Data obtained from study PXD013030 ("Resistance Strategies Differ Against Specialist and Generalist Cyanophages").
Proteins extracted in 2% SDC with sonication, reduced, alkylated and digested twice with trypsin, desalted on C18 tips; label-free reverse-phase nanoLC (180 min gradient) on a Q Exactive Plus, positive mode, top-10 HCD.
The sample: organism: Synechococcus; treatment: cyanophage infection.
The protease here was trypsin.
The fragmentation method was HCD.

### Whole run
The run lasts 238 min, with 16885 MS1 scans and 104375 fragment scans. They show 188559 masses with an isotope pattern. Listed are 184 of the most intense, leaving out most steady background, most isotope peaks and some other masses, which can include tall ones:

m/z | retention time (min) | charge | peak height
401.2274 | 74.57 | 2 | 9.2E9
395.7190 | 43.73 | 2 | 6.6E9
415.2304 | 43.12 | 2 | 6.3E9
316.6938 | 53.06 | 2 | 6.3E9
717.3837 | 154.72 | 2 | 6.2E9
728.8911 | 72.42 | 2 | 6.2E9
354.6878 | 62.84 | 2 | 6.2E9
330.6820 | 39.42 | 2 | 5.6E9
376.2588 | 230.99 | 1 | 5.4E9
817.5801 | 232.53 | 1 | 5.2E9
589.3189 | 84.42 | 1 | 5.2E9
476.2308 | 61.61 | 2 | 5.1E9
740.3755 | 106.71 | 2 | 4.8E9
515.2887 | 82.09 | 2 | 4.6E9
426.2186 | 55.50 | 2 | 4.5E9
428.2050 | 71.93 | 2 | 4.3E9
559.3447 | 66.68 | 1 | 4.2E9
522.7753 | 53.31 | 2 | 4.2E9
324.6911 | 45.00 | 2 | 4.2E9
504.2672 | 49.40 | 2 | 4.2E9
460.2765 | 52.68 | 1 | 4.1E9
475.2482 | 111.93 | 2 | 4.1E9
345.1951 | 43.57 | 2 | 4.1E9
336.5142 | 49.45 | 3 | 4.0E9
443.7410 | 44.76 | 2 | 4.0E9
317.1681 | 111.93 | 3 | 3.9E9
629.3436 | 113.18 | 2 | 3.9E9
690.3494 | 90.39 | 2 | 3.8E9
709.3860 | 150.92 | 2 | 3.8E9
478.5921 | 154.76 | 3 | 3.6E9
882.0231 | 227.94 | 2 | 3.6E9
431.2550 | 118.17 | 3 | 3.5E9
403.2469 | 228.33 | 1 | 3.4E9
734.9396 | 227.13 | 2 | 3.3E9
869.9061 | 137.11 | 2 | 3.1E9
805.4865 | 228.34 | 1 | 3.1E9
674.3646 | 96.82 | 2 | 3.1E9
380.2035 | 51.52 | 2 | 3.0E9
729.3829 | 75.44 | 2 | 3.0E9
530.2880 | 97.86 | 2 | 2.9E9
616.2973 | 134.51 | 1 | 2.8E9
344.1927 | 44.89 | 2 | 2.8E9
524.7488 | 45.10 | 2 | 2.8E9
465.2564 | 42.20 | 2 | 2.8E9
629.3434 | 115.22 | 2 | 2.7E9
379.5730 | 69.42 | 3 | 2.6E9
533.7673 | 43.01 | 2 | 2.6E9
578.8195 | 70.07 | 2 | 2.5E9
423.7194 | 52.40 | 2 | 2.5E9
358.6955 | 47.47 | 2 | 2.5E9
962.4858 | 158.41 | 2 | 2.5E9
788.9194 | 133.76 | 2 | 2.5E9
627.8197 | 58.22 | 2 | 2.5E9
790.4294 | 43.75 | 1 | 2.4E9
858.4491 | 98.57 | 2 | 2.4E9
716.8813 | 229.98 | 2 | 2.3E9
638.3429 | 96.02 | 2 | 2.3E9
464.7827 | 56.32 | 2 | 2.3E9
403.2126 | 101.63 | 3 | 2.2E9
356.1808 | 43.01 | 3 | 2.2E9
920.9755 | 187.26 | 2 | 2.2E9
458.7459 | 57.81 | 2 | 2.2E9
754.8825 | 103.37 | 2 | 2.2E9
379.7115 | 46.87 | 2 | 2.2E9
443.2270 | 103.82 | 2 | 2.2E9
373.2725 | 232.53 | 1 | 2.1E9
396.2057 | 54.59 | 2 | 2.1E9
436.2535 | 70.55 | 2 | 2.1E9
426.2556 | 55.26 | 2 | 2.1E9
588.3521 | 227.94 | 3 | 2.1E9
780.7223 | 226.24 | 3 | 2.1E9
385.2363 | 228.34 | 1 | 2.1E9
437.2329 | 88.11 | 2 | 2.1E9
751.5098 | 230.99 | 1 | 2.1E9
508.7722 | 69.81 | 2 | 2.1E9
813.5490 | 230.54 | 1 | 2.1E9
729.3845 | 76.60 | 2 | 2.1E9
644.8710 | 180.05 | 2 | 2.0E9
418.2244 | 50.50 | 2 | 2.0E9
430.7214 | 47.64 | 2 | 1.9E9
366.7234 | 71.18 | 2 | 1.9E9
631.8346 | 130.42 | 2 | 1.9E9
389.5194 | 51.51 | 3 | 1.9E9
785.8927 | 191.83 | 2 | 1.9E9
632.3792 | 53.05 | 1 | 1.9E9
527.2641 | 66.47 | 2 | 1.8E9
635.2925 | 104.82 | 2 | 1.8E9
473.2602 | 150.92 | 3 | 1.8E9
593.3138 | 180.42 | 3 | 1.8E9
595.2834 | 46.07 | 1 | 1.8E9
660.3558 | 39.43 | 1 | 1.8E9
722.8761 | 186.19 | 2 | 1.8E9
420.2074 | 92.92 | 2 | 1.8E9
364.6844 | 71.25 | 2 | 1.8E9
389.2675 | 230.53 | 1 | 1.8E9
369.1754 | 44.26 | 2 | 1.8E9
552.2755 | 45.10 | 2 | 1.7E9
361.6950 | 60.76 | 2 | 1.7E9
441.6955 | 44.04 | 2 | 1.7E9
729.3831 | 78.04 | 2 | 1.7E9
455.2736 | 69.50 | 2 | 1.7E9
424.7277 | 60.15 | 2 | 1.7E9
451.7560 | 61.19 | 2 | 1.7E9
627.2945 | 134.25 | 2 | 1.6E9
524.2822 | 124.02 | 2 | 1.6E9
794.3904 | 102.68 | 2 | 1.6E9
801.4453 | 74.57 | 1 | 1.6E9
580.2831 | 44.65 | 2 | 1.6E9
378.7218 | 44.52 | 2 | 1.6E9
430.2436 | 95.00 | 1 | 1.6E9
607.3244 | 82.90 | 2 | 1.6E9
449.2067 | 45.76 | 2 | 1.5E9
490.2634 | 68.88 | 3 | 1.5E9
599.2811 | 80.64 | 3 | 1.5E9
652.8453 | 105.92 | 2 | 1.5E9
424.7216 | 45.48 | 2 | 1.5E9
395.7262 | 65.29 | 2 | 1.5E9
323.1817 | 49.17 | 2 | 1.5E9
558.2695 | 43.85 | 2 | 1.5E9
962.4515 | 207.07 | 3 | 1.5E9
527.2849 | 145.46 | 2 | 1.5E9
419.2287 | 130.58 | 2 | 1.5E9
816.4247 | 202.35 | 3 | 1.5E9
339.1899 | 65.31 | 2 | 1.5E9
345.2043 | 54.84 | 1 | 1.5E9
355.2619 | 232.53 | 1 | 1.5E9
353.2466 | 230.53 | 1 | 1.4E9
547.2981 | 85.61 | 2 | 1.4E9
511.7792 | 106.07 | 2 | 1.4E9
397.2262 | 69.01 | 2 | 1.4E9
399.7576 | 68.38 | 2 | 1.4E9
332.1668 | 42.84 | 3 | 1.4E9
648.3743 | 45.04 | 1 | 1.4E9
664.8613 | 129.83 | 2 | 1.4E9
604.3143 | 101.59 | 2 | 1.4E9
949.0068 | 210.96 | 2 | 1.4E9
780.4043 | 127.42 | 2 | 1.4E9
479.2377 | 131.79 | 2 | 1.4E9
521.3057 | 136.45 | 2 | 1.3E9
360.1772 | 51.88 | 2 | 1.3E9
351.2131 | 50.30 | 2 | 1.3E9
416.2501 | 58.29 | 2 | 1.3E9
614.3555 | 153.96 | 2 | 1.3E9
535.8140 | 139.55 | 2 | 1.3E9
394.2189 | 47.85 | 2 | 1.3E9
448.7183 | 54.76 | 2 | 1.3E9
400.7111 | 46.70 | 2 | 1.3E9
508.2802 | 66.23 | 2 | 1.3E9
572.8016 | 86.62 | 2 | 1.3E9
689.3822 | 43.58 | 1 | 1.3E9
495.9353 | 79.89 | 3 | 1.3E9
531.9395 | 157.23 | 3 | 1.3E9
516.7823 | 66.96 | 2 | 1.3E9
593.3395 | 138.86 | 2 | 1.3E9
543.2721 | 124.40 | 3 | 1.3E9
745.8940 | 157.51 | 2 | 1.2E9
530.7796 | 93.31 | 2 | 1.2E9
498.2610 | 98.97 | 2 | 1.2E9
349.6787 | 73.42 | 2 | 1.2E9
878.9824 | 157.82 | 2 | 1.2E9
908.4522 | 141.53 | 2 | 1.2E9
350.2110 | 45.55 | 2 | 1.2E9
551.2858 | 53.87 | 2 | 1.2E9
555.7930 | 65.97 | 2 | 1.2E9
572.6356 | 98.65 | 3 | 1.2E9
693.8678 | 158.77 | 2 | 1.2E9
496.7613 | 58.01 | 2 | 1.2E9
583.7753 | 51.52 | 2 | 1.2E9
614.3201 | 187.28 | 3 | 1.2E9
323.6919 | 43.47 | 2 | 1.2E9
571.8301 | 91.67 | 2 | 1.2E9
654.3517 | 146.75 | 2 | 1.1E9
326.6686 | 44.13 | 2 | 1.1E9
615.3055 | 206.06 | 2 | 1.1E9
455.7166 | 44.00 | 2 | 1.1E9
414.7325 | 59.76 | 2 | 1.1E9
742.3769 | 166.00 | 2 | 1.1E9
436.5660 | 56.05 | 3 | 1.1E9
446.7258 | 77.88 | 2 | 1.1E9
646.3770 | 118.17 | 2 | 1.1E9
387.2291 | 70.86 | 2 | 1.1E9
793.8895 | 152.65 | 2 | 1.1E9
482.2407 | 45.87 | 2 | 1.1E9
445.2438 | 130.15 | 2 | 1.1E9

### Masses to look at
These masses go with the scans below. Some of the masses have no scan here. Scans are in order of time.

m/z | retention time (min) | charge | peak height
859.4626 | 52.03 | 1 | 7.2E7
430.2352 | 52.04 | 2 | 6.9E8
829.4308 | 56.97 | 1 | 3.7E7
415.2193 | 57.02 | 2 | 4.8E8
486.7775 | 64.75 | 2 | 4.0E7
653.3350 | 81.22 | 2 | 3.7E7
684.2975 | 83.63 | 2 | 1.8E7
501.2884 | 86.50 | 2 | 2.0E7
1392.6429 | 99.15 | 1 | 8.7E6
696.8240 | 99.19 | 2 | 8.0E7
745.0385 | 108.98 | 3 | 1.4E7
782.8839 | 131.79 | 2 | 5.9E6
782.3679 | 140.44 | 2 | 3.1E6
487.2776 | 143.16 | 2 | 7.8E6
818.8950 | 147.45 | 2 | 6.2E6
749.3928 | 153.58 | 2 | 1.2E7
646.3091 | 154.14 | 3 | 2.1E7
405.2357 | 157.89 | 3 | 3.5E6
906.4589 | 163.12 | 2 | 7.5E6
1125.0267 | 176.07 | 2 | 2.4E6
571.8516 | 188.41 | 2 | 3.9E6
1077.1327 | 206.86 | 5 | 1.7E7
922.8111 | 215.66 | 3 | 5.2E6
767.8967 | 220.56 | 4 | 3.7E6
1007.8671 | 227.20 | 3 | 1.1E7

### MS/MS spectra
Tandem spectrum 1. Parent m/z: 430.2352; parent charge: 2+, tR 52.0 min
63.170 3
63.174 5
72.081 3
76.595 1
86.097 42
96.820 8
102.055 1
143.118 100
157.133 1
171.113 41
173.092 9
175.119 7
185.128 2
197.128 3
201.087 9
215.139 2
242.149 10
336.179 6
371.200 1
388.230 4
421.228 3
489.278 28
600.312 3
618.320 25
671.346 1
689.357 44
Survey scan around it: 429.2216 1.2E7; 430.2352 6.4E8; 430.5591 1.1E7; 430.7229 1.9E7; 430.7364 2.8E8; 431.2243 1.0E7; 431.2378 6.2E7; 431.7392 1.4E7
First choice: GLAETNVR
Confidence in the match: 0.99
Alternative assignments: n/a
Explained peaks: y1 at 175.119; y3 at 388.230; y4 at 489.278; y5 at 618.320; y6 at 689.357; b2 at 171.113; b3 at 242.149; y5-18 at 600.312; y6-18 at 671.346; y6-18^2 at 336.179; a2 at 143.118; precursor-18^2 at 421.228; internal LA-28 at 157.133; internal AE-28 at 173.092; internal LA at 185.128; internal AE at 201.087; V immonium at 72.081; L/I immonium at 86.097; E immonium at 102.055

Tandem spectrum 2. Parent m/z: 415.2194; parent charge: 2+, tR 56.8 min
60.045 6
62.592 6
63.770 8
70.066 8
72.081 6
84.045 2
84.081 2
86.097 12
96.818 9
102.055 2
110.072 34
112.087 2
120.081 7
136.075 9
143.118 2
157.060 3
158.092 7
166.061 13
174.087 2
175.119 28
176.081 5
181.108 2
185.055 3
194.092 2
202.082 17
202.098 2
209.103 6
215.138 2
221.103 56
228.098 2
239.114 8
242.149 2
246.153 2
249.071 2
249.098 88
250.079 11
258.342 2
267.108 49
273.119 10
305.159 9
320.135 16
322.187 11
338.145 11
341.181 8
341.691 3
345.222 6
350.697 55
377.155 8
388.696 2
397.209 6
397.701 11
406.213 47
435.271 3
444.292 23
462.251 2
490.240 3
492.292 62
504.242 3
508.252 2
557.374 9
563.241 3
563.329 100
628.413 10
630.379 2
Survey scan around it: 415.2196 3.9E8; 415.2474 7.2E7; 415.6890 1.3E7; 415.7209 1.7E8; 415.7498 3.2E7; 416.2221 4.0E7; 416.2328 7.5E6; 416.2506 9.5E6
First choice: EHAGLFR
Confidence in the match: 0.99
Alternative assignments: n/a
Explained peaks: y1 at 175.119; y2 at 322.187; y3 at 435.271; y4 at 492.292; y5 at 563.329; y6^2 at 350.697; b2 at 267.108; b3 at 338.145; b5 at 508.252; y1-17 at 158.092; y2-17 at 305.159; b2-18 at 249.098; b3-18 at 320.135; b4-18 at 377.155; b5-18 at 490.240; a1 at 102.055; a2 at 239.114; precursor-18^2 at 406.213; internal HA-28 at 181.108; internal HA at 209.103; internal AGL at 242.149; E-18 immonium at 84.045; L/I immonium at 86.097; H immonium at 110.072; R-17 immonium at 112.087; F immonium at 120.081

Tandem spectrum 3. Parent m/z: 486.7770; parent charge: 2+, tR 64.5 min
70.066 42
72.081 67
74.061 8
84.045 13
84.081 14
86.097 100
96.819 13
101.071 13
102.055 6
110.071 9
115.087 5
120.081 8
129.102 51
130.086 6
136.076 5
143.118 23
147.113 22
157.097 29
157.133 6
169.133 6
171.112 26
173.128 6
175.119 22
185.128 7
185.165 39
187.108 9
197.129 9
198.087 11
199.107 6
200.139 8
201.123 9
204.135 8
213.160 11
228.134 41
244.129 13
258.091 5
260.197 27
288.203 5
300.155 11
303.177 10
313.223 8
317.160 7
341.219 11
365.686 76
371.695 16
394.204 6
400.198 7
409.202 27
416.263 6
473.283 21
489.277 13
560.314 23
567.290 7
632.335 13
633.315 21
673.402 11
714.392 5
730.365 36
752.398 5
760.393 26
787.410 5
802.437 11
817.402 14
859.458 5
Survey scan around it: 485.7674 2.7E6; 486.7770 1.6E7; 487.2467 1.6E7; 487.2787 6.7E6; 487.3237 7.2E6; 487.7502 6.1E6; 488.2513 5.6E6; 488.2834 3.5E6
First choice: VAELATVNR
Confidence in the match: 0.75
Alternative assignments: n/a
Explained peaks: y1 at 175.119; y4 at 489.277; y5 at 560.314; y6 at 673.402; y7 at 802.437; b2 at 171.112; b3 at 300.155; a2 at 143.118; V immonium at 72.081; T immonium at 74.061; E-18 immonium at 84.045; L/I immonium at 86.097; E immonium at 102.055

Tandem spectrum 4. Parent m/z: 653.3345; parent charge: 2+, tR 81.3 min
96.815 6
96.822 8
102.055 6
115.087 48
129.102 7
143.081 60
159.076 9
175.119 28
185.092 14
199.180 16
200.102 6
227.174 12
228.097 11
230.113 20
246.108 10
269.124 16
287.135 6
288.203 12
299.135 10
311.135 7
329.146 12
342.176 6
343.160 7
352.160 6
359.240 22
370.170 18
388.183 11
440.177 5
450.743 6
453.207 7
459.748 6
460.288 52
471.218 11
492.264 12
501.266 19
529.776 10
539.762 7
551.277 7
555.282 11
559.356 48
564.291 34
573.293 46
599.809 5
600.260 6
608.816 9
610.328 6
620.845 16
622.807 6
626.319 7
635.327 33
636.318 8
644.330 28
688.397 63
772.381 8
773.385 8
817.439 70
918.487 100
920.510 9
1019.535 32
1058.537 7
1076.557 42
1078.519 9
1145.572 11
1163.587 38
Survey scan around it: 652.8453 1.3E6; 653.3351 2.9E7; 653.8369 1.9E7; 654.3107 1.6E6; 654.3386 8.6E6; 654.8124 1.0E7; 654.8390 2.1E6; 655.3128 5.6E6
First choice: AASGTTEEVTALR
Confidence in the match: 0.99
Alternative assignments: n/a
Explained peaks: y1 at 175.119; y2 at 288.203; y3 at 359.240; y4 at 460.288; y5 at 559.356; y6 at 688.397; y7 at 817.439; y8 at 918.487; y8^2 at 459.748; y9 at 1019.535; y10 at 1076.557; y11 at 1163.587; b2 at 143.081; b3 at 230.113; b4 at 287.135; b5 at 388.183; y8-18^2 at 450.743; y9-18^2 at 501.266; y10-18 at 1058.537; y10-18^2 at 529.776; y11-18 at 1145.572; y11-18^2 at 573.293; y12-18^2 at 608.816; b4-18 at 269.124; b5-18 at 370.170; b6-18 at 471.218; b7-18 at 600.260; a2 at 115.087; precursor-18^2 at 644.330; internal AS at 159.076; internal SGT-18 at 228.097; internal SGT at 246.108; E immonium at 102.055

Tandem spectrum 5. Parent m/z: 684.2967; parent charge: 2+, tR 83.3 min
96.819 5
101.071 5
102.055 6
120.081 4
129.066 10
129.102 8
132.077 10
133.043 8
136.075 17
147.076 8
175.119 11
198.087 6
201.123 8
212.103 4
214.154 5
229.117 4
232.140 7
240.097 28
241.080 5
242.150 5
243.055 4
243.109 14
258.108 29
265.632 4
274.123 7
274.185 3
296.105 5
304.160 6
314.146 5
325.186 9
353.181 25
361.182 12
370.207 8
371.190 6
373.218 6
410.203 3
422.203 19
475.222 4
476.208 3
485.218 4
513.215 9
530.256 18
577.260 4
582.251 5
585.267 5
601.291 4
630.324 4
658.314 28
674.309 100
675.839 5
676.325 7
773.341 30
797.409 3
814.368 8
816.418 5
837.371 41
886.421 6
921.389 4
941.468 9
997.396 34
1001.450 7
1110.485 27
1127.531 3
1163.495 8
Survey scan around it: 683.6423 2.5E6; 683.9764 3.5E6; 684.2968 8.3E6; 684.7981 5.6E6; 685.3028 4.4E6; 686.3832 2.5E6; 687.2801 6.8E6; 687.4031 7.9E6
First choice: EQLC(cam)YPTDEGR
Confidence in the match: 0.99
Alternative assignments: n/a
Explained peaks: y1 at 175.119; y2 at 232.140; y3 at 361.182; y4 at 476.208; y5 at 577.260; y6 at 674.309; y7 at 837.371; y8 at 997.396; y9 at 1110.485; b2 at 258.108; b3 at 371.190; b2-18 at 240.097; b2-17 at 241.080; b3-18 at 353.181; b4-18 at 513.215; a1 at 102.055; internal QL-28 at 214.154; internal QL at 242.150; internal LC(cam) at 274.123; Q immonium at 101.071; C(cam) immonium at 133.043; Y immonium at 136.075

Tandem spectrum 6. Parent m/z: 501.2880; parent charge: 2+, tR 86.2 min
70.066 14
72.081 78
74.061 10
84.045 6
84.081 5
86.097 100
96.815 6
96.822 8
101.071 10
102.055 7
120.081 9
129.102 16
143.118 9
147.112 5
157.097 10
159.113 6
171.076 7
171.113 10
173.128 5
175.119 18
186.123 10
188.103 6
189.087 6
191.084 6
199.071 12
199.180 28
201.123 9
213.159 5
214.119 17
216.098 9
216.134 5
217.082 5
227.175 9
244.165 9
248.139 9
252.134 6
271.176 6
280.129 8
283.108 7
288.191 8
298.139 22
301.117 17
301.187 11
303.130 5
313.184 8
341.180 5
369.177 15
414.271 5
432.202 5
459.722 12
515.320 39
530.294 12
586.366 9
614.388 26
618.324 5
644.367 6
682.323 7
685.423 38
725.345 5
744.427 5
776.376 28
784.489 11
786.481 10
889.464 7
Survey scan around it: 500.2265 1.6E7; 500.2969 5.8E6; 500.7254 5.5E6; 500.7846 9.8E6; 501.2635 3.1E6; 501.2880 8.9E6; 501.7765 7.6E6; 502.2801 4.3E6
First choice: NTSLALVQR
Confidence in the match: 0.95
Alternative assignments: n/a
Explained peaks: y1 at 175.119; y5 at 586.366; y7 at 786.481; b2 at 216.098; b3 at 303.130; b2-17 at 199.071; a2 at 188.103; V immonium at 72.081; T immonium at 74.061; Q-17 immonium at 84.045; L/I immonium at 86.097; Q immonium at 101.071

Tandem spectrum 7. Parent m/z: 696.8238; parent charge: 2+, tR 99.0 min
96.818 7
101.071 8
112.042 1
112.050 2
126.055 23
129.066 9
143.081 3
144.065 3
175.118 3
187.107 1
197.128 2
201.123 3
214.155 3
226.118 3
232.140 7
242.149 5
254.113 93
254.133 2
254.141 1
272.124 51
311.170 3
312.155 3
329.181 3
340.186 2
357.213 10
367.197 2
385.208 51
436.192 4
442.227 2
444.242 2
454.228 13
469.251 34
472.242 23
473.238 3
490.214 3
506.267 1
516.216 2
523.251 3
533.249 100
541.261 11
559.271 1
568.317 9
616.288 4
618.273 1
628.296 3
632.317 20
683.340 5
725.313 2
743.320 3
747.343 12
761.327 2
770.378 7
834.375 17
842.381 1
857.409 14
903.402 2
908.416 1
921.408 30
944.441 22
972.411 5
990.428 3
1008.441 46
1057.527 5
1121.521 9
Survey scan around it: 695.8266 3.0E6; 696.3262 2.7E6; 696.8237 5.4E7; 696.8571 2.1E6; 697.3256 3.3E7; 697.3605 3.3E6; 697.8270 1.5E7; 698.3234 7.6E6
First choice: (ac)-TQLSSSDVPGM(ox)GR
Confidence in the match: 0.99
Alternative assignments: n/a
Explained peaks: y1 at 175.118; y2 at 232.140; y4 at 436.192; y5 at 533.249; y6 at 632.317; y7 at 747.343; y8 at 834.375; y9 at 921.408; y10 at 1008.441; y11 at 1121.521; b1 at 144.065; b2 at 272.124; b3 at 385.208; b4 at 472.242; b5 at 559.271; b7 at 761.327; y5-64 at 469.251; y6-64 at 568.317; y8-64 at 770.378; y9-64 at 857.409; y9-18 at 903.402; y10-64 at 944.441; y10-18 at 990.428; y11-64 at 1057.527; y12-18^2 at 616.288; b2-18 at 254.113; b3-18 at 367.197; b4-18 at 454.228; b5-18 at 541.261; b6-18 at 628.296; b7-18 at 743.320; b8-18 at 842.381; a3 at 357.213; a4 at 444.242; internal VP at 197.128; internal LS at 201.123; internal QL-28 at 214.155; internal QL at 242.149; internal QLS-18 at 311.170; internal DVP at 312.155; internal QLS at 329.181; Q immonium at 101.071

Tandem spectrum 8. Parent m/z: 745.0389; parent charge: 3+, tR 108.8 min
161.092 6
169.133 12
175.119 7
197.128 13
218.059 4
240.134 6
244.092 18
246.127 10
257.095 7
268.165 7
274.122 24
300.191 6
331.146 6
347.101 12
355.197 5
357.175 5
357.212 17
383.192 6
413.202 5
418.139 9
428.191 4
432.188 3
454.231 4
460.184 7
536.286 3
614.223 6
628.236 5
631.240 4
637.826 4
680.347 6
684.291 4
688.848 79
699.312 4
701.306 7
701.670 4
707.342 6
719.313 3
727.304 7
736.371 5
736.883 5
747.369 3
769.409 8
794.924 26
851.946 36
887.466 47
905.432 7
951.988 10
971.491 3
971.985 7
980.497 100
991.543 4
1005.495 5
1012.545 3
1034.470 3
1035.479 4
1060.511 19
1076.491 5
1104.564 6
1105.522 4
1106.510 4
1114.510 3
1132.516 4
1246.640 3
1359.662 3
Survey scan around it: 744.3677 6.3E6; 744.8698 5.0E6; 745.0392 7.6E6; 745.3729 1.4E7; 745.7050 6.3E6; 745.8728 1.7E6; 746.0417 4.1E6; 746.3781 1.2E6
First choice: IC(cam)GEANVLPSSTNPTRPYTR
Confidence in the match: 0.90
Alternative assignments: n/a
Explained peaks: y1 at 175.119; y4 at 536.286; y12^2 at 688.848; y14^2 at 794.924; y15^2 at 851.946; y16^2 at 887.466; y17^2 at 951.988; y18^2 at 980.497; y19^2 at 1060.511; y19^3 at 707.342; b2 at 274.122; b3 at 331.146; b4 at 460.184; y12-17 at 1359.662; y13-17^2 at 736.883; y18-18^2 at 971.491; y18-17^2 at 971.985; b6-17 at 628.236; b7-17 at 727.304; a2 at 246.127; a4 at 432.188; internal C(cam)G at 218.059; internal C(cam)GE at 347.101; internal C(cam)GEA at 418.139

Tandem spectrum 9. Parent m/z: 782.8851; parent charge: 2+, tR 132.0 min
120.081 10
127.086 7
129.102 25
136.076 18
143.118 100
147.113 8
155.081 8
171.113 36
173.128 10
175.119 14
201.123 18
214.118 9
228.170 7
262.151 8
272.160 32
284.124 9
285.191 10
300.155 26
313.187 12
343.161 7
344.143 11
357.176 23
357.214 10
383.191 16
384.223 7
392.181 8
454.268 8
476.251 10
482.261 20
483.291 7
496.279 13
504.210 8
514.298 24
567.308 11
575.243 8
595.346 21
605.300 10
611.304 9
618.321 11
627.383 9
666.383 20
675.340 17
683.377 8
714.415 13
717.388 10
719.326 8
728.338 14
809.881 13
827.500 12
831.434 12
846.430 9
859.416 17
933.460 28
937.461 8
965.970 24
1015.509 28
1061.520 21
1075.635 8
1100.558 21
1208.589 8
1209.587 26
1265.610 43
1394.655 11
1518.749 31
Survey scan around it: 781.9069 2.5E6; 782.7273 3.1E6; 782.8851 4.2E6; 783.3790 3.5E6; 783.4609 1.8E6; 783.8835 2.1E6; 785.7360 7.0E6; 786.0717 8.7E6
First choice: (cam)-LEGFQSEVEQVSR
Confidence in the match: 0.85
Alternative assignments: n/a
Explained peaks: y1 at 175.119; y2 at 262.151; y5 at 618.321; y6 at 717.388; y7 at 846.430; y8 at 933.460; y9 at 1061.520; y10 at 1208.589; y11 at 1265.610; y12 at 1394.655; b1 at 171.113; b2 at 300.155; b3 at 357.176; a1 at 143.118; a2 at 272.160; F immonium at 120.081

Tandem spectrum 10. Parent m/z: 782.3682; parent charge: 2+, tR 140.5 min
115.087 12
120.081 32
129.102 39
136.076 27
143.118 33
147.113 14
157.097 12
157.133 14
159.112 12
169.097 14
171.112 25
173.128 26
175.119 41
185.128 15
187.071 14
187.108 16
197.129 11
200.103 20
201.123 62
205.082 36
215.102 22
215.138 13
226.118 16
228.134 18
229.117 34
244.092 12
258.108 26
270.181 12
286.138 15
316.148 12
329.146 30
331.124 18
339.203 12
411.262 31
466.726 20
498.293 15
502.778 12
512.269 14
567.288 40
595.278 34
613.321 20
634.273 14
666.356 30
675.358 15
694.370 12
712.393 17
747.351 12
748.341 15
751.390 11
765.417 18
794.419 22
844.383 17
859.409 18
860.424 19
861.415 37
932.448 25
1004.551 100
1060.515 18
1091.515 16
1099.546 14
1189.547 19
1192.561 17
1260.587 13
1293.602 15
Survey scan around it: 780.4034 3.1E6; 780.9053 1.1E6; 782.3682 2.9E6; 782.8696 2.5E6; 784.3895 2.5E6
First choice: LAGNYDQVAQEAVDA
Confidence in the match: 0.99
Alternative assignments: n/a
Explained peaks: y2 at 205.082; b2 at 185.128; b8 at 861.415; b9 at 932.448; b10 at 1060.515; b11 at 1189.547; b12 at 1260.587; y2-18 at 187.071; y3-18 at 286.138; b8-17 at 844.383; a2 at 157.133; Y immonium at 136.076

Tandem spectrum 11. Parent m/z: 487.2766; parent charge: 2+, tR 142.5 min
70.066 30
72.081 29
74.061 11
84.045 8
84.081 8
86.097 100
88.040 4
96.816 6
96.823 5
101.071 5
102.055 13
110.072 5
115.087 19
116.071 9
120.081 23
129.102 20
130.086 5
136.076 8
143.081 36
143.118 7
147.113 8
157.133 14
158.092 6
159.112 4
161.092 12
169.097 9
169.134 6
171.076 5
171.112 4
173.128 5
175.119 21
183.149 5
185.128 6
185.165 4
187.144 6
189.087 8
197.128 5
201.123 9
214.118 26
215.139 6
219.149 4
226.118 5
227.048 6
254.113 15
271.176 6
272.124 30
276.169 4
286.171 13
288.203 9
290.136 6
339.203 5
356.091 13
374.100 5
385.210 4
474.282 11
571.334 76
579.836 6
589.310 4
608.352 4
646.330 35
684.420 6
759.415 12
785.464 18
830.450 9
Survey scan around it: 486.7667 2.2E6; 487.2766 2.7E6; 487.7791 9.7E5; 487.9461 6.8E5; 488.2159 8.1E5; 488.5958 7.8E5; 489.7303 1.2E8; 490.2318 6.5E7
First choice: TSTIPIWR
Confidence in the match: 0.95
Alternative assignments: n/a
Explained peaks: y1 at 175.119; y3 at 474.282; y4 at 571.334; y4^2 at 286.171; y5 at 684.420; y6 at 785.464; b2 at 189.087; b3 at 290.136; y1-17 at 158.092; b2-18 at 171.076; b3-18 at 272.124; b4-18 at 385.210; a1 at 74.061; a2 at 161.092; internal TI-28 at 187.144; internal TI-18 at 197.128; internal TI at 215.139; P immonium at 70.066; L/I immonium at 86.097

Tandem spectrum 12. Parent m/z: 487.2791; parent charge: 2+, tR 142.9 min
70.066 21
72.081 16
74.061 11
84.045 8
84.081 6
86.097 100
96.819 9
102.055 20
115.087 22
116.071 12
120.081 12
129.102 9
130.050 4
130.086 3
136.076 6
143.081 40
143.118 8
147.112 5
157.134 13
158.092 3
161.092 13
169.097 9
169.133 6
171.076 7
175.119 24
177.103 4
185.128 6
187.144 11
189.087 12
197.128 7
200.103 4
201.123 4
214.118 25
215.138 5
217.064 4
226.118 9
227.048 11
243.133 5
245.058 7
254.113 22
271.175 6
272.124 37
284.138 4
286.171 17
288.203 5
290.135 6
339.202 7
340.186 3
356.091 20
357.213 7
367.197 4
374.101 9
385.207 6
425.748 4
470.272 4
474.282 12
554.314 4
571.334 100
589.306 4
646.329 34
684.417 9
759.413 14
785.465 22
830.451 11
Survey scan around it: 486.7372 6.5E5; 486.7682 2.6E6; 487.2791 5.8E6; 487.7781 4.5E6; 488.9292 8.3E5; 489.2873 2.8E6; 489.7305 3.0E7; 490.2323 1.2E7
Same precursor as scan 11 and at about the same time. Recurring here: that scan's b2, b3, y1, y3, y4, y4^2, y5 and y6.
First choice: TSTIPIWR
Confidence in the match: 0.95
Alternative assignments: n/a
Explained peaks: y1 at 175.119; y3 at 474.282; y4 at 571.334; y4^2 at 286.171; y5 at 684.417; y6 at 785.465; b2 at 189.087; b3 at 290.135; y1-17 at 158.092; b2-18 at 171.076; b3-18 at 272.124; b4-18 at 385.207; a1 at 74.061; a2 at 161.092; internal TI-28 at 187.144; internal TI-18 at 197.128; internal TI at 215.138; P immonium at 70.066; L/I immonium at 86.097

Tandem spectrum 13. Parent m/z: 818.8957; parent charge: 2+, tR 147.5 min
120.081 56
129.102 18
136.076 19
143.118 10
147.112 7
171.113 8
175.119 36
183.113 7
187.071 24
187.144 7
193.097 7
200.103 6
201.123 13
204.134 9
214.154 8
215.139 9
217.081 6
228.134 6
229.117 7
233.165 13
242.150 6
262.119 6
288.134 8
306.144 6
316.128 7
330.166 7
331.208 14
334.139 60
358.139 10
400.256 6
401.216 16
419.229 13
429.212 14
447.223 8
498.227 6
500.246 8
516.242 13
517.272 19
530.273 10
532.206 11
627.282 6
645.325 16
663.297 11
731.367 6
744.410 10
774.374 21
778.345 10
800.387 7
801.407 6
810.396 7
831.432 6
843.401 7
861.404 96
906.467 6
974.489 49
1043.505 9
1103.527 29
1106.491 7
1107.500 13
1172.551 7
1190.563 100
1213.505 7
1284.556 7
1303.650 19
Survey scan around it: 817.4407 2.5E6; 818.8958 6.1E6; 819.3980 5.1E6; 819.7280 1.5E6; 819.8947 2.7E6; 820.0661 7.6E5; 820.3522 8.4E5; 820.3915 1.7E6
First choice: EGFISEISEQGEGVR
Confidence in the match: 0.99
Alternative assignments: n/a
Explained peaks: y1 at 175.119; y3 at 331.208; y5 at 517.272; y6 at 645.325; y7 at 774.374; y8 at 861.404; y9 at 974.489; y10 at 1103.527; y11 at 1190.563; y12 at 1303.650; b2 at 187.071; b3 at 334.139; b4 at 447.223; b6 at 663.297; y5-17 at 500.246; y8-18 at 843.401; y11-18 at 1172.551; b3-18 at 316.128; b4-18 at 429.212; b5-18 at 516.242; a3 at 306.144; a4 at 419.229; internal IS-18 at 183.113; internal IS at 201.123; internal SE at 217.081; internal ISE at 330.166; F immonium at 120.081

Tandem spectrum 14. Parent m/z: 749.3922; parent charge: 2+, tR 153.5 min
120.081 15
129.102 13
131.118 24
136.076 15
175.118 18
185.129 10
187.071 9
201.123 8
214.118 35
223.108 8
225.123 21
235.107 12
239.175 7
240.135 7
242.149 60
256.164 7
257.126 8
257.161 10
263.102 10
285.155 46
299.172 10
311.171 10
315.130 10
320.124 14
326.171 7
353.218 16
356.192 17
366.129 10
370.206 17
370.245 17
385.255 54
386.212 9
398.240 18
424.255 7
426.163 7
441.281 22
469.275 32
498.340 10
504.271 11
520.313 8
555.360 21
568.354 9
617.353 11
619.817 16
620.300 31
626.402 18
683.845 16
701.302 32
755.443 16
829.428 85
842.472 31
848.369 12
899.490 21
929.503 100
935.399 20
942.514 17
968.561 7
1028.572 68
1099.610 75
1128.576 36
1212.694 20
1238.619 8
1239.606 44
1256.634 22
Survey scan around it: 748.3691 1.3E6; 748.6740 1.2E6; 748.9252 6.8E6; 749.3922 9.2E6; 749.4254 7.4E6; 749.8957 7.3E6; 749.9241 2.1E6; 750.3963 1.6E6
First choice: IQQGEIPDILEDK
Confidence in the match: 0.99
Alternative assignments: n/a
Explained peaks: y4 at 504.271; y5 at 617.353; y7 at 829.428; y8 at 942.514; y10 at 1128.576; y11 at 1256.634; b2 at 242.149; b3 at 370.206; y1-18 at 129.102; y11-18 at 1238.619; y11-17 at 1239.606; y11-18^2 at 619.817; y12-18^2 at 683.845; b2-17 at 225.123; internal QGE at 315.130; internal IPD at 326.171
Likely co-fragmented peptide: GGVALAVSSEAGLPIR/2 at m/z 748.93, with y1 at 175.118; b3 at 214.118; b4 at 285.155; y3 at 385.255; b5 at 398.240; b6 at 469.275; y4 at 498.340; y5 at 555.360; y6 at 626.402; y7 at 755.443; y8 at 842.472; y9 at 929.503; y10 at 1028.572; y11 at 1099.610; y12 at 1212.694

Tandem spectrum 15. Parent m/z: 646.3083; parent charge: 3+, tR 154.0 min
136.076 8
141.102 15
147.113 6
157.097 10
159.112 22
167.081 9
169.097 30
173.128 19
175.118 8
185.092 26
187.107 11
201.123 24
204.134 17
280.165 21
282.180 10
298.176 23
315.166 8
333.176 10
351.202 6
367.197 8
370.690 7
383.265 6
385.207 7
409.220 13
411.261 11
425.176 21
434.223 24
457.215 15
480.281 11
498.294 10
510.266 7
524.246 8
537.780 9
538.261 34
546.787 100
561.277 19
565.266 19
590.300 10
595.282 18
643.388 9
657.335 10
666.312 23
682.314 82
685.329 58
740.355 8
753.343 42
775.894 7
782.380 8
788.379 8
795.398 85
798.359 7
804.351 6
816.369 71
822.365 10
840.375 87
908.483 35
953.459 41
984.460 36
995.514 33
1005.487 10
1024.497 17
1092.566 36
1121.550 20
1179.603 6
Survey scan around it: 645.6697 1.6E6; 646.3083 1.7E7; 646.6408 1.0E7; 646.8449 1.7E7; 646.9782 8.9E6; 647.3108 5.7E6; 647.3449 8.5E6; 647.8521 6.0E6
First choice: ATHDIFMPALSSTMTEGK
Confidence in the match: 0.99
Alternative assignments: n/a
Explained peaks: y1 at 147.113; y2 at 204.134; y3 at 333.176; y4 at 434.223; y5 at 565.266; y6 at 666.312; y7 at 753.343; y8 at 840.375; y9 at 953.459; y10 at 1024.497; y11 at 1121.550; y11^2 at 561.277; b4 at 425.176; b5 at 538.261; b6 at 685.329; b7 at 816.369; b8^2 at 457.215; b9 at 984.460; y2-17 at 187.107; y3-18 at 315.166; y8-18 at 822.365; b7-18 at 798.359; a5 at 510.266; a6 at 657.335; a7 at 788.379; internal PA-28 at 141.102; internal PA at 169.097; internal LS-28 at 173.128; internal LS at 201.123; internal PAL at 282.180

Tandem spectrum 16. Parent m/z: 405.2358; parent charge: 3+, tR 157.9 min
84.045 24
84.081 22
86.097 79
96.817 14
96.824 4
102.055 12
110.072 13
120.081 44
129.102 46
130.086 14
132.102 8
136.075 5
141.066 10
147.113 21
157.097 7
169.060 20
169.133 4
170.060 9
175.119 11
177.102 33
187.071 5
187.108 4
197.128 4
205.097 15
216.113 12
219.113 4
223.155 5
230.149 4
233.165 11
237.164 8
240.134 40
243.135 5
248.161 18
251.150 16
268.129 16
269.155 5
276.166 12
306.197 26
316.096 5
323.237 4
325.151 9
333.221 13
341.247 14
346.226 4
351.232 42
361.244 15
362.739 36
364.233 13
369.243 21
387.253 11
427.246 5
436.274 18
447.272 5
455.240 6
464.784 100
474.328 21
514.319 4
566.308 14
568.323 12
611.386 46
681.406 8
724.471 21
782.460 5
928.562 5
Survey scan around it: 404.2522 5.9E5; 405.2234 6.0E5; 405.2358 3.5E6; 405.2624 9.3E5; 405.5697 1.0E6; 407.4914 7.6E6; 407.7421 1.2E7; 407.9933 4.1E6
First choice: EGVGFIHLLTK
Confidence in the match: 0.99
Alternative assignments: n/a
Explained peaks: y1 at 147.113; y2 at 248.161; y3 at 361.244; y4 at 474.328; y5 at 611.386; y5^2 at 306.197; y6 at 724.471; y6^2 at 362.739; y7^2 at 436.274; y8 at 928.562; y8^2 at 464.784; y9^2 at 514.319; b2 at 187.071; y1-18 at 129.102; y1-17 at 130.086; y2-18 at 230.149; b2-18 at 169.060; b3-18 at 268.129; b4-18 at 325.151; a1 at 102.055; internal GV at 157.097; internal GF-28 at 177.102; internal GF at 205.097; internal IH-28 at 223.155; internal IH at 251.150; internal IHL at 364.233; internal GFIH at 455.240; E-18 immonium at 84.045; K-17 immonium at 84.081; L/I immonium at 86.097; H immonium at 110.072; F immonium at 120.081

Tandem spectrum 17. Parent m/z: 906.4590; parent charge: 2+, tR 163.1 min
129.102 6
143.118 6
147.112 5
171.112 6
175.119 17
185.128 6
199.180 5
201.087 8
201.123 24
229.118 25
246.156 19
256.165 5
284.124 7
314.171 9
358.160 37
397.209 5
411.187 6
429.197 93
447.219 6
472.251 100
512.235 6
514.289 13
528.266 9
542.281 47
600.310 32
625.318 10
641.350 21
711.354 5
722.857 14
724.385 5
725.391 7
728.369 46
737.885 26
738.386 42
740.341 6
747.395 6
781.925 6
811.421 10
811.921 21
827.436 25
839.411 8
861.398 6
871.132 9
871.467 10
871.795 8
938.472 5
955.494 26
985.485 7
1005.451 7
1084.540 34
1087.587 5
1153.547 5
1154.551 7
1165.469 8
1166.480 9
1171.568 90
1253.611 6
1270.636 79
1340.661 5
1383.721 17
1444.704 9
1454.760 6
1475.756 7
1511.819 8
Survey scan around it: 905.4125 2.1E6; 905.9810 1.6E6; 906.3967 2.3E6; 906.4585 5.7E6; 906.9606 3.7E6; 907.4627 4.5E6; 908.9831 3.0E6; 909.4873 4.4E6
First choice: DLEAIVSEQVQQPEAR
Confidence in the match: 0.99
Alternative assignments: n/a
Explained peaks: y1 at 175.119; y2 at 246.156; y4 at 472.251; y5 at 600.310; y7 at 827.436; y8 at 955.494; y10 at 1171.568; y11 at 1270.636; y12 at 1383.721; y13 at 1454.760; b2 at 229.118; b3 at 358.160; b4 at 429.197; b5 at 542.281; b6 at 641.350; b9 at 985.485; b10 at 1084.540; b12 at 1340.661; y8-17 at 938.472; y10-17 at 1154.551; y11-17 at 1253.611; b4-18 at 411.187; b8-18 at 839.411; a2 at 201.123; a5 at 514.289; internal AI at 185.128; internal EA at 201.087; internal LEA at 314.171

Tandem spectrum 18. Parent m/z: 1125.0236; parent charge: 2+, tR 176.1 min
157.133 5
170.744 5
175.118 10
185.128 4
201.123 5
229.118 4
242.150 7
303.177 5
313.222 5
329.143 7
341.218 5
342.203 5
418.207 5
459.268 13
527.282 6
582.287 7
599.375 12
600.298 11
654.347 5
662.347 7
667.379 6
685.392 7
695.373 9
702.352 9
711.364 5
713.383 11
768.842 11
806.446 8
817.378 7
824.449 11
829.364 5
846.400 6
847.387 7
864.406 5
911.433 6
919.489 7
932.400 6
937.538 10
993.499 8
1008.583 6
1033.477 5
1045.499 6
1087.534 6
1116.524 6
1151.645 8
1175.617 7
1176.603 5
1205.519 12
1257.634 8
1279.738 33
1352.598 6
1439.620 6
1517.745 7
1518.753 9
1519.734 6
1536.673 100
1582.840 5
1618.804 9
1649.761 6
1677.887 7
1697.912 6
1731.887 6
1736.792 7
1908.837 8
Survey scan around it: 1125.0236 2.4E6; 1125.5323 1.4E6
First choice: AIGVGDSLPSFC(cam)LDDQDGVQR
Confidence in the match: 0.99
Alternative assignments: n/a
Explained peaks: y1 at 175.118; y2 at 303.177; y4 at 459.268; y6 at 702.352; y7 at 817.378; y8 at 932.400; y9 at 1045.499; y10 at 1205.519; y11 at 1352.598; y12 at 1439.620; y13 at 1536.673; y13^2 at 768.842; y14 at 1649.761; y15 at 1736.792; y17 at 1908.837; b2 at 185.128; b3 at 242.150; b4 at 341.218; b7 at 600.298; b8 at 713.383; b7-18 at 582.287; b8-18 at 695.373; a2 at 157.133; a4 at 313.222; a8 at 685.392; precursor-17^2 at 1116.524; internal SL at 201.123; internal LD at 229.118; internal GVGD at 329.143

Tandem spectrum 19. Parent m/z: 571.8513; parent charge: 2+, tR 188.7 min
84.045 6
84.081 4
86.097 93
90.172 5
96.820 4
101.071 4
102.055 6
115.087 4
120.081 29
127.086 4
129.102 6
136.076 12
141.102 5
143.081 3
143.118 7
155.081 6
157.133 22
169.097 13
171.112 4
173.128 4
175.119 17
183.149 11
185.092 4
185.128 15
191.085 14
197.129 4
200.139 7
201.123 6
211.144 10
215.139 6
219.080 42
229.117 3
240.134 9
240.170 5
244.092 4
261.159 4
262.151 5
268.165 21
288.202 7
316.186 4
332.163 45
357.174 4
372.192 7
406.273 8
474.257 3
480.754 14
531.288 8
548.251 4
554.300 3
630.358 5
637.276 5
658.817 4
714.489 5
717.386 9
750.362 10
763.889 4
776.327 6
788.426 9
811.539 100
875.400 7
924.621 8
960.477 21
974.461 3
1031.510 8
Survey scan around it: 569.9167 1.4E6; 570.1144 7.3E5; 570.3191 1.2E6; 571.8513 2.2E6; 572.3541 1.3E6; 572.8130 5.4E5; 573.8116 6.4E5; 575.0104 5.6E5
First choice: M(ox)ALPSLLILR
Confidence in the match: 0.98
Alternative assignments: n/a
Explained peaks: y1 at 175.119; y2 at 288.202; y6 at 714.489; y7 at 811.539; y7^2 at 406.273; y8 at 924.621; b2 at 219.080; b3 at 332.163; b2-64 at 155.081; b3-64 at 268.165; a2 at 191.085; internal AL-28 at 157.133; internal SL-28 at 173.128; internal LP-28 at 183.149; internal PS at 185.092; internal AL at 185.128; internal SL at 201.123; internal LP at 211.144; L/I immonium at 86.097

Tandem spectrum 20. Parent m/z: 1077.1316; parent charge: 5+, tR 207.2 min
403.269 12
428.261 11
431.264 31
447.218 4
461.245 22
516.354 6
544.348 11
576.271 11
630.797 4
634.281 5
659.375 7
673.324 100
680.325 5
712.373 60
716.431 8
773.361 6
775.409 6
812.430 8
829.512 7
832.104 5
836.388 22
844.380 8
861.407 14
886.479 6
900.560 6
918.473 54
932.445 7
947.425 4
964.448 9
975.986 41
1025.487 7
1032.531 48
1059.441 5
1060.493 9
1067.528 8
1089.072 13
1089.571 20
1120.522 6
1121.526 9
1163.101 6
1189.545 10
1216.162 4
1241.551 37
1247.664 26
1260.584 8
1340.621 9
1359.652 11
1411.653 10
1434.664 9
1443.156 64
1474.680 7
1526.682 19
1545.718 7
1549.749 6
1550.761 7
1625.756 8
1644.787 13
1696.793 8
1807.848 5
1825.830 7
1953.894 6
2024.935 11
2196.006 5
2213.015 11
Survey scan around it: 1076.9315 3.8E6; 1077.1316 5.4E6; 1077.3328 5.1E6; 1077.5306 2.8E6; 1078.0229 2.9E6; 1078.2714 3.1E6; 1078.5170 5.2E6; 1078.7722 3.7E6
First choice: not identified

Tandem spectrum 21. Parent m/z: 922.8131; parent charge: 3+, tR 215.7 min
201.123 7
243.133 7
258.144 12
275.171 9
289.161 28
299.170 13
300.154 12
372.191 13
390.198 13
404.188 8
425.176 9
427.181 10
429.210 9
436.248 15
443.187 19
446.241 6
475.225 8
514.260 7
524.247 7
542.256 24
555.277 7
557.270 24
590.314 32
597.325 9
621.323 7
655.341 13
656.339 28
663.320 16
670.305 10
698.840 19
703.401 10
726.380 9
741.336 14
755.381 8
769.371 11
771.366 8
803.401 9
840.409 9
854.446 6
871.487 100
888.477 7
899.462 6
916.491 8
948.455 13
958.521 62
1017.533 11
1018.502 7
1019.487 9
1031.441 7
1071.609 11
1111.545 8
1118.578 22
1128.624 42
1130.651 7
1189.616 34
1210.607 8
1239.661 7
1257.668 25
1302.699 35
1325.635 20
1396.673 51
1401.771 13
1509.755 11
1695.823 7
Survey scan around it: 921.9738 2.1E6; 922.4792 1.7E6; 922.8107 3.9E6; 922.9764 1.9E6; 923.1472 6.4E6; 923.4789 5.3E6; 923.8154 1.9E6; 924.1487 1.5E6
First choice: (pyro)-QFLGQVDKPDVDAIEGLSPAISIDQK
Confidence in the match: 0.99
Alternative assignments: n/a
Explained peaks: y2 at 275.171; y3 at 390.198; y5 at 590.314; y6 at 703.401; y8 at 871.487; y8^2 at 436.248; y9 at 958.521; y10 at 1071.609; y11 at 1128.624; y12 at 1257.668; b3 at 372.191; b4 at 429.210; b5 at 557.270; b6 at 656.339; b7 at 771.366; b8 at 899.462; b10 at 1111.545; b11 at 1210.607; b12 at 1325.635; b12^2 at 663.320; b13 at 1396.673; b13^2 at 698.840; b14 at 1509.755; b14^2 at 755.381; b16 at 1695.823; y2-17 at 258.144; y12-18 at 1239.661; y23-17^2 at 1189.616; internal LS at 201.123; internal IE at 243.133; internal LGQ at 299.170; internal DAI at 300.154; internal PDVD at 427.181; internal FLGQ at 446.241; internal PAISID at 597.325

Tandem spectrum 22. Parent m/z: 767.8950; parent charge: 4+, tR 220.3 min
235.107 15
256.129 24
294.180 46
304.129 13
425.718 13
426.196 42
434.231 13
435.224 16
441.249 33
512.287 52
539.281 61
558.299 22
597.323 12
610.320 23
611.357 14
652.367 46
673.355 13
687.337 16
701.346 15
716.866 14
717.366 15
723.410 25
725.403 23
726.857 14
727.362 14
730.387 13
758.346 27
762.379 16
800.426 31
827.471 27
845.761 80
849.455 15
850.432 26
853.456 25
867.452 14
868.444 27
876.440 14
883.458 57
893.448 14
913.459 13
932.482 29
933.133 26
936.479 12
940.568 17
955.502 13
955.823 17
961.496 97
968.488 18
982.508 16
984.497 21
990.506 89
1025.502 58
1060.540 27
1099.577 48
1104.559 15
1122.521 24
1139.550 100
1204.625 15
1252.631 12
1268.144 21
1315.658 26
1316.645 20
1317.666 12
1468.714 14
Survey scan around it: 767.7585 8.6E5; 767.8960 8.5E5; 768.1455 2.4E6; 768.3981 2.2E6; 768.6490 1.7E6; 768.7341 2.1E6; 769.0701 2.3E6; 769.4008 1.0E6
First choice: VSSFLGAEADKVLVEAHSEPSELLEHFK
Confidence in the match: 0.99
Alternative assignments: n/a
Explained peaks: y2 at 294.180; y9 at 1099.577; y11 at 1315.658; y12^2 at 726.857; y13^2 at 762.379; y15^2 at 876.440; y17^2 at 982.508; y23^2 at 1268.144; y23^3 at 845.761; y24^3 at 883.458; y25^3 at 932.482; y26^3 at 961.496; y27^3 at 990.506; b12 at 1204.625; b3-18 at 256.129; b16-17^2 at 800.426; b17-18^2 at 868.444; b20-17^2 at 1025.502; internal SF at 235.107; internal SSFL at 435.224; y12^2+i at 727.362

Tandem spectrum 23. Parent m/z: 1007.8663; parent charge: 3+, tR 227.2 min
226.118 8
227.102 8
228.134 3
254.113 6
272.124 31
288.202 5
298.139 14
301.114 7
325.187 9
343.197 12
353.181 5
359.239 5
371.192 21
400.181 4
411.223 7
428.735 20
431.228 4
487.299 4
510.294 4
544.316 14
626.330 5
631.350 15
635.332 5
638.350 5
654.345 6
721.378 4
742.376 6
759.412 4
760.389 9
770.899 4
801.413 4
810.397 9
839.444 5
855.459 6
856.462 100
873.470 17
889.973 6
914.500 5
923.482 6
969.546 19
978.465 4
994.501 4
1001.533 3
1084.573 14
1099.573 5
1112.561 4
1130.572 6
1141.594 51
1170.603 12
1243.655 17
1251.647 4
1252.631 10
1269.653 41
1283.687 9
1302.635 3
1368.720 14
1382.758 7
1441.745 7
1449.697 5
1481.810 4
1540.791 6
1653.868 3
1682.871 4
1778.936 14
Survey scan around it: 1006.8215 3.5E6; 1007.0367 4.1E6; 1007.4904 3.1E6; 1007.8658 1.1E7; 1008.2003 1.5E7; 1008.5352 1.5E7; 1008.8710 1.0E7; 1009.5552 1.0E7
First choice: EAAVPSVFLSELPEALVQGDLPQSGGAALR
Confidence in the match: 0.99
Alternative assignments: n/a
Explained peaks: y2 at 288.202; y3 at 359.239; y5 at 487.299; y6 at 544.316; y7 at 631.350; y8 at 759.412; y9 at 856.462; y9^2 at 428.735; y10 at 969.546; y11 at 1084.573; y12 at 1141.594; y13 at 1269.653; y13^2 at 635.332; y14 at 1368.720; y15 at 1481.810; y18 at 1778.936; y18^2 at 889.973; b3 at 272.124; b4 at 371.192; b7 at 654.345; b8 at 801.413; b9 at 914.500; b10 at 1001.533; b11 at 1130.572; b12 at 1243.655; b15 at 1540.791; b16 at 1653.868; y8-17 at 742.376; y9-17 at 839.444; y13-18 at 1251.647; y13-17 at 1252.631; y13-18^2 at 626.330; b3-18 at 254.113; b4-18 at 353.181; b11-18 at 1112.561; a4 at 343.197; internal PQ at 226.118; internal PE at 227.102; internal VQ at 228.134; internal PEA at 298.139; internal QGD at 301.114; internal VQGD at 400.181; internal LPEA at 411.223; internal PSVF at 431.228; internal PEALV at 510.294; internal PEALVQ at 638.350

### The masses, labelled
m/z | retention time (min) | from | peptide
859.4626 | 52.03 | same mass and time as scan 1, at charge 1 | GLAETNVR
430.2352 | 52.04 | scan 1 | GLAETNVR
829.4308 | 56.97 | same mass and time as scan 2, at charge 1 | EHAGLFR
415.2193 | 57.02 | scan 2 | EHAGLFR
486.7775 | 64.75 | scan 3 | VAELATVNR (uncertain)
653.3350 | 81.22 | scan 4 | AASGTTEEVTALR
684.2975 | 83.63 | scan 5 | EQLC(cam)YPTDEGR
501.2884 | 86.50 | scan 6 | NTSLALVQR
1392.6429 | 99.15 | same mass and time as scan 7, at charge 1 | (ac)-TQLSSSDVPGM(ox)GR
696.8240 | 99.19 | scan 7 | (ac)-TQLSSSDVPGM(ox)GR
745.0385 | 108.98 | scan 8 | IC(cam)GEANVLPSSTNPTRPYTR
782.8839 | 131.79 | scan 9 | (cam)-LEGFQSEVEQVSR
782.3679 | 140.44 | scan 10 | LAGNYDQVAQEAVDA
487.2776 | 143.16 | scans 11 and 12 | TSTIPIWR
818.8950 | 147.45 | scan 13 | EGFISEISEQGEGVR
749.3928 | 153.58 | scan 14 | IQQGEIPDILEDK
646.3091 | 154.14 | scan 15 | ATHDIFMPALSSTMTEGK
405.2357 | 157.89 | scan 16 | EGVGFIHLLTK
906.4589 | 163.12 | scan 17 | DLEAIVSEQVQQPEAR
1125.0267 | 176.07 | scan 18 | AIGVGDSLPSFC(cam)LDDQDGVQR
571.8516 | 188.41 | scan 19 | M(ox)ALPSLLILR
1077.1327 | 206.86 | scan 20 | not assigned
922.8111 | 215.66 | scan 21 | (pyro)-QFLGQVDKPDVDAIEGLSPAISIDQK
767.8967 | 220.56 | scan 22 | VSSFLGAEADKVLVEAHSEPSELLEHFK
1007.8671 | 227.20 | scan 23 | EAAVPSVFLSELPEALVQGDLPQSGGAALR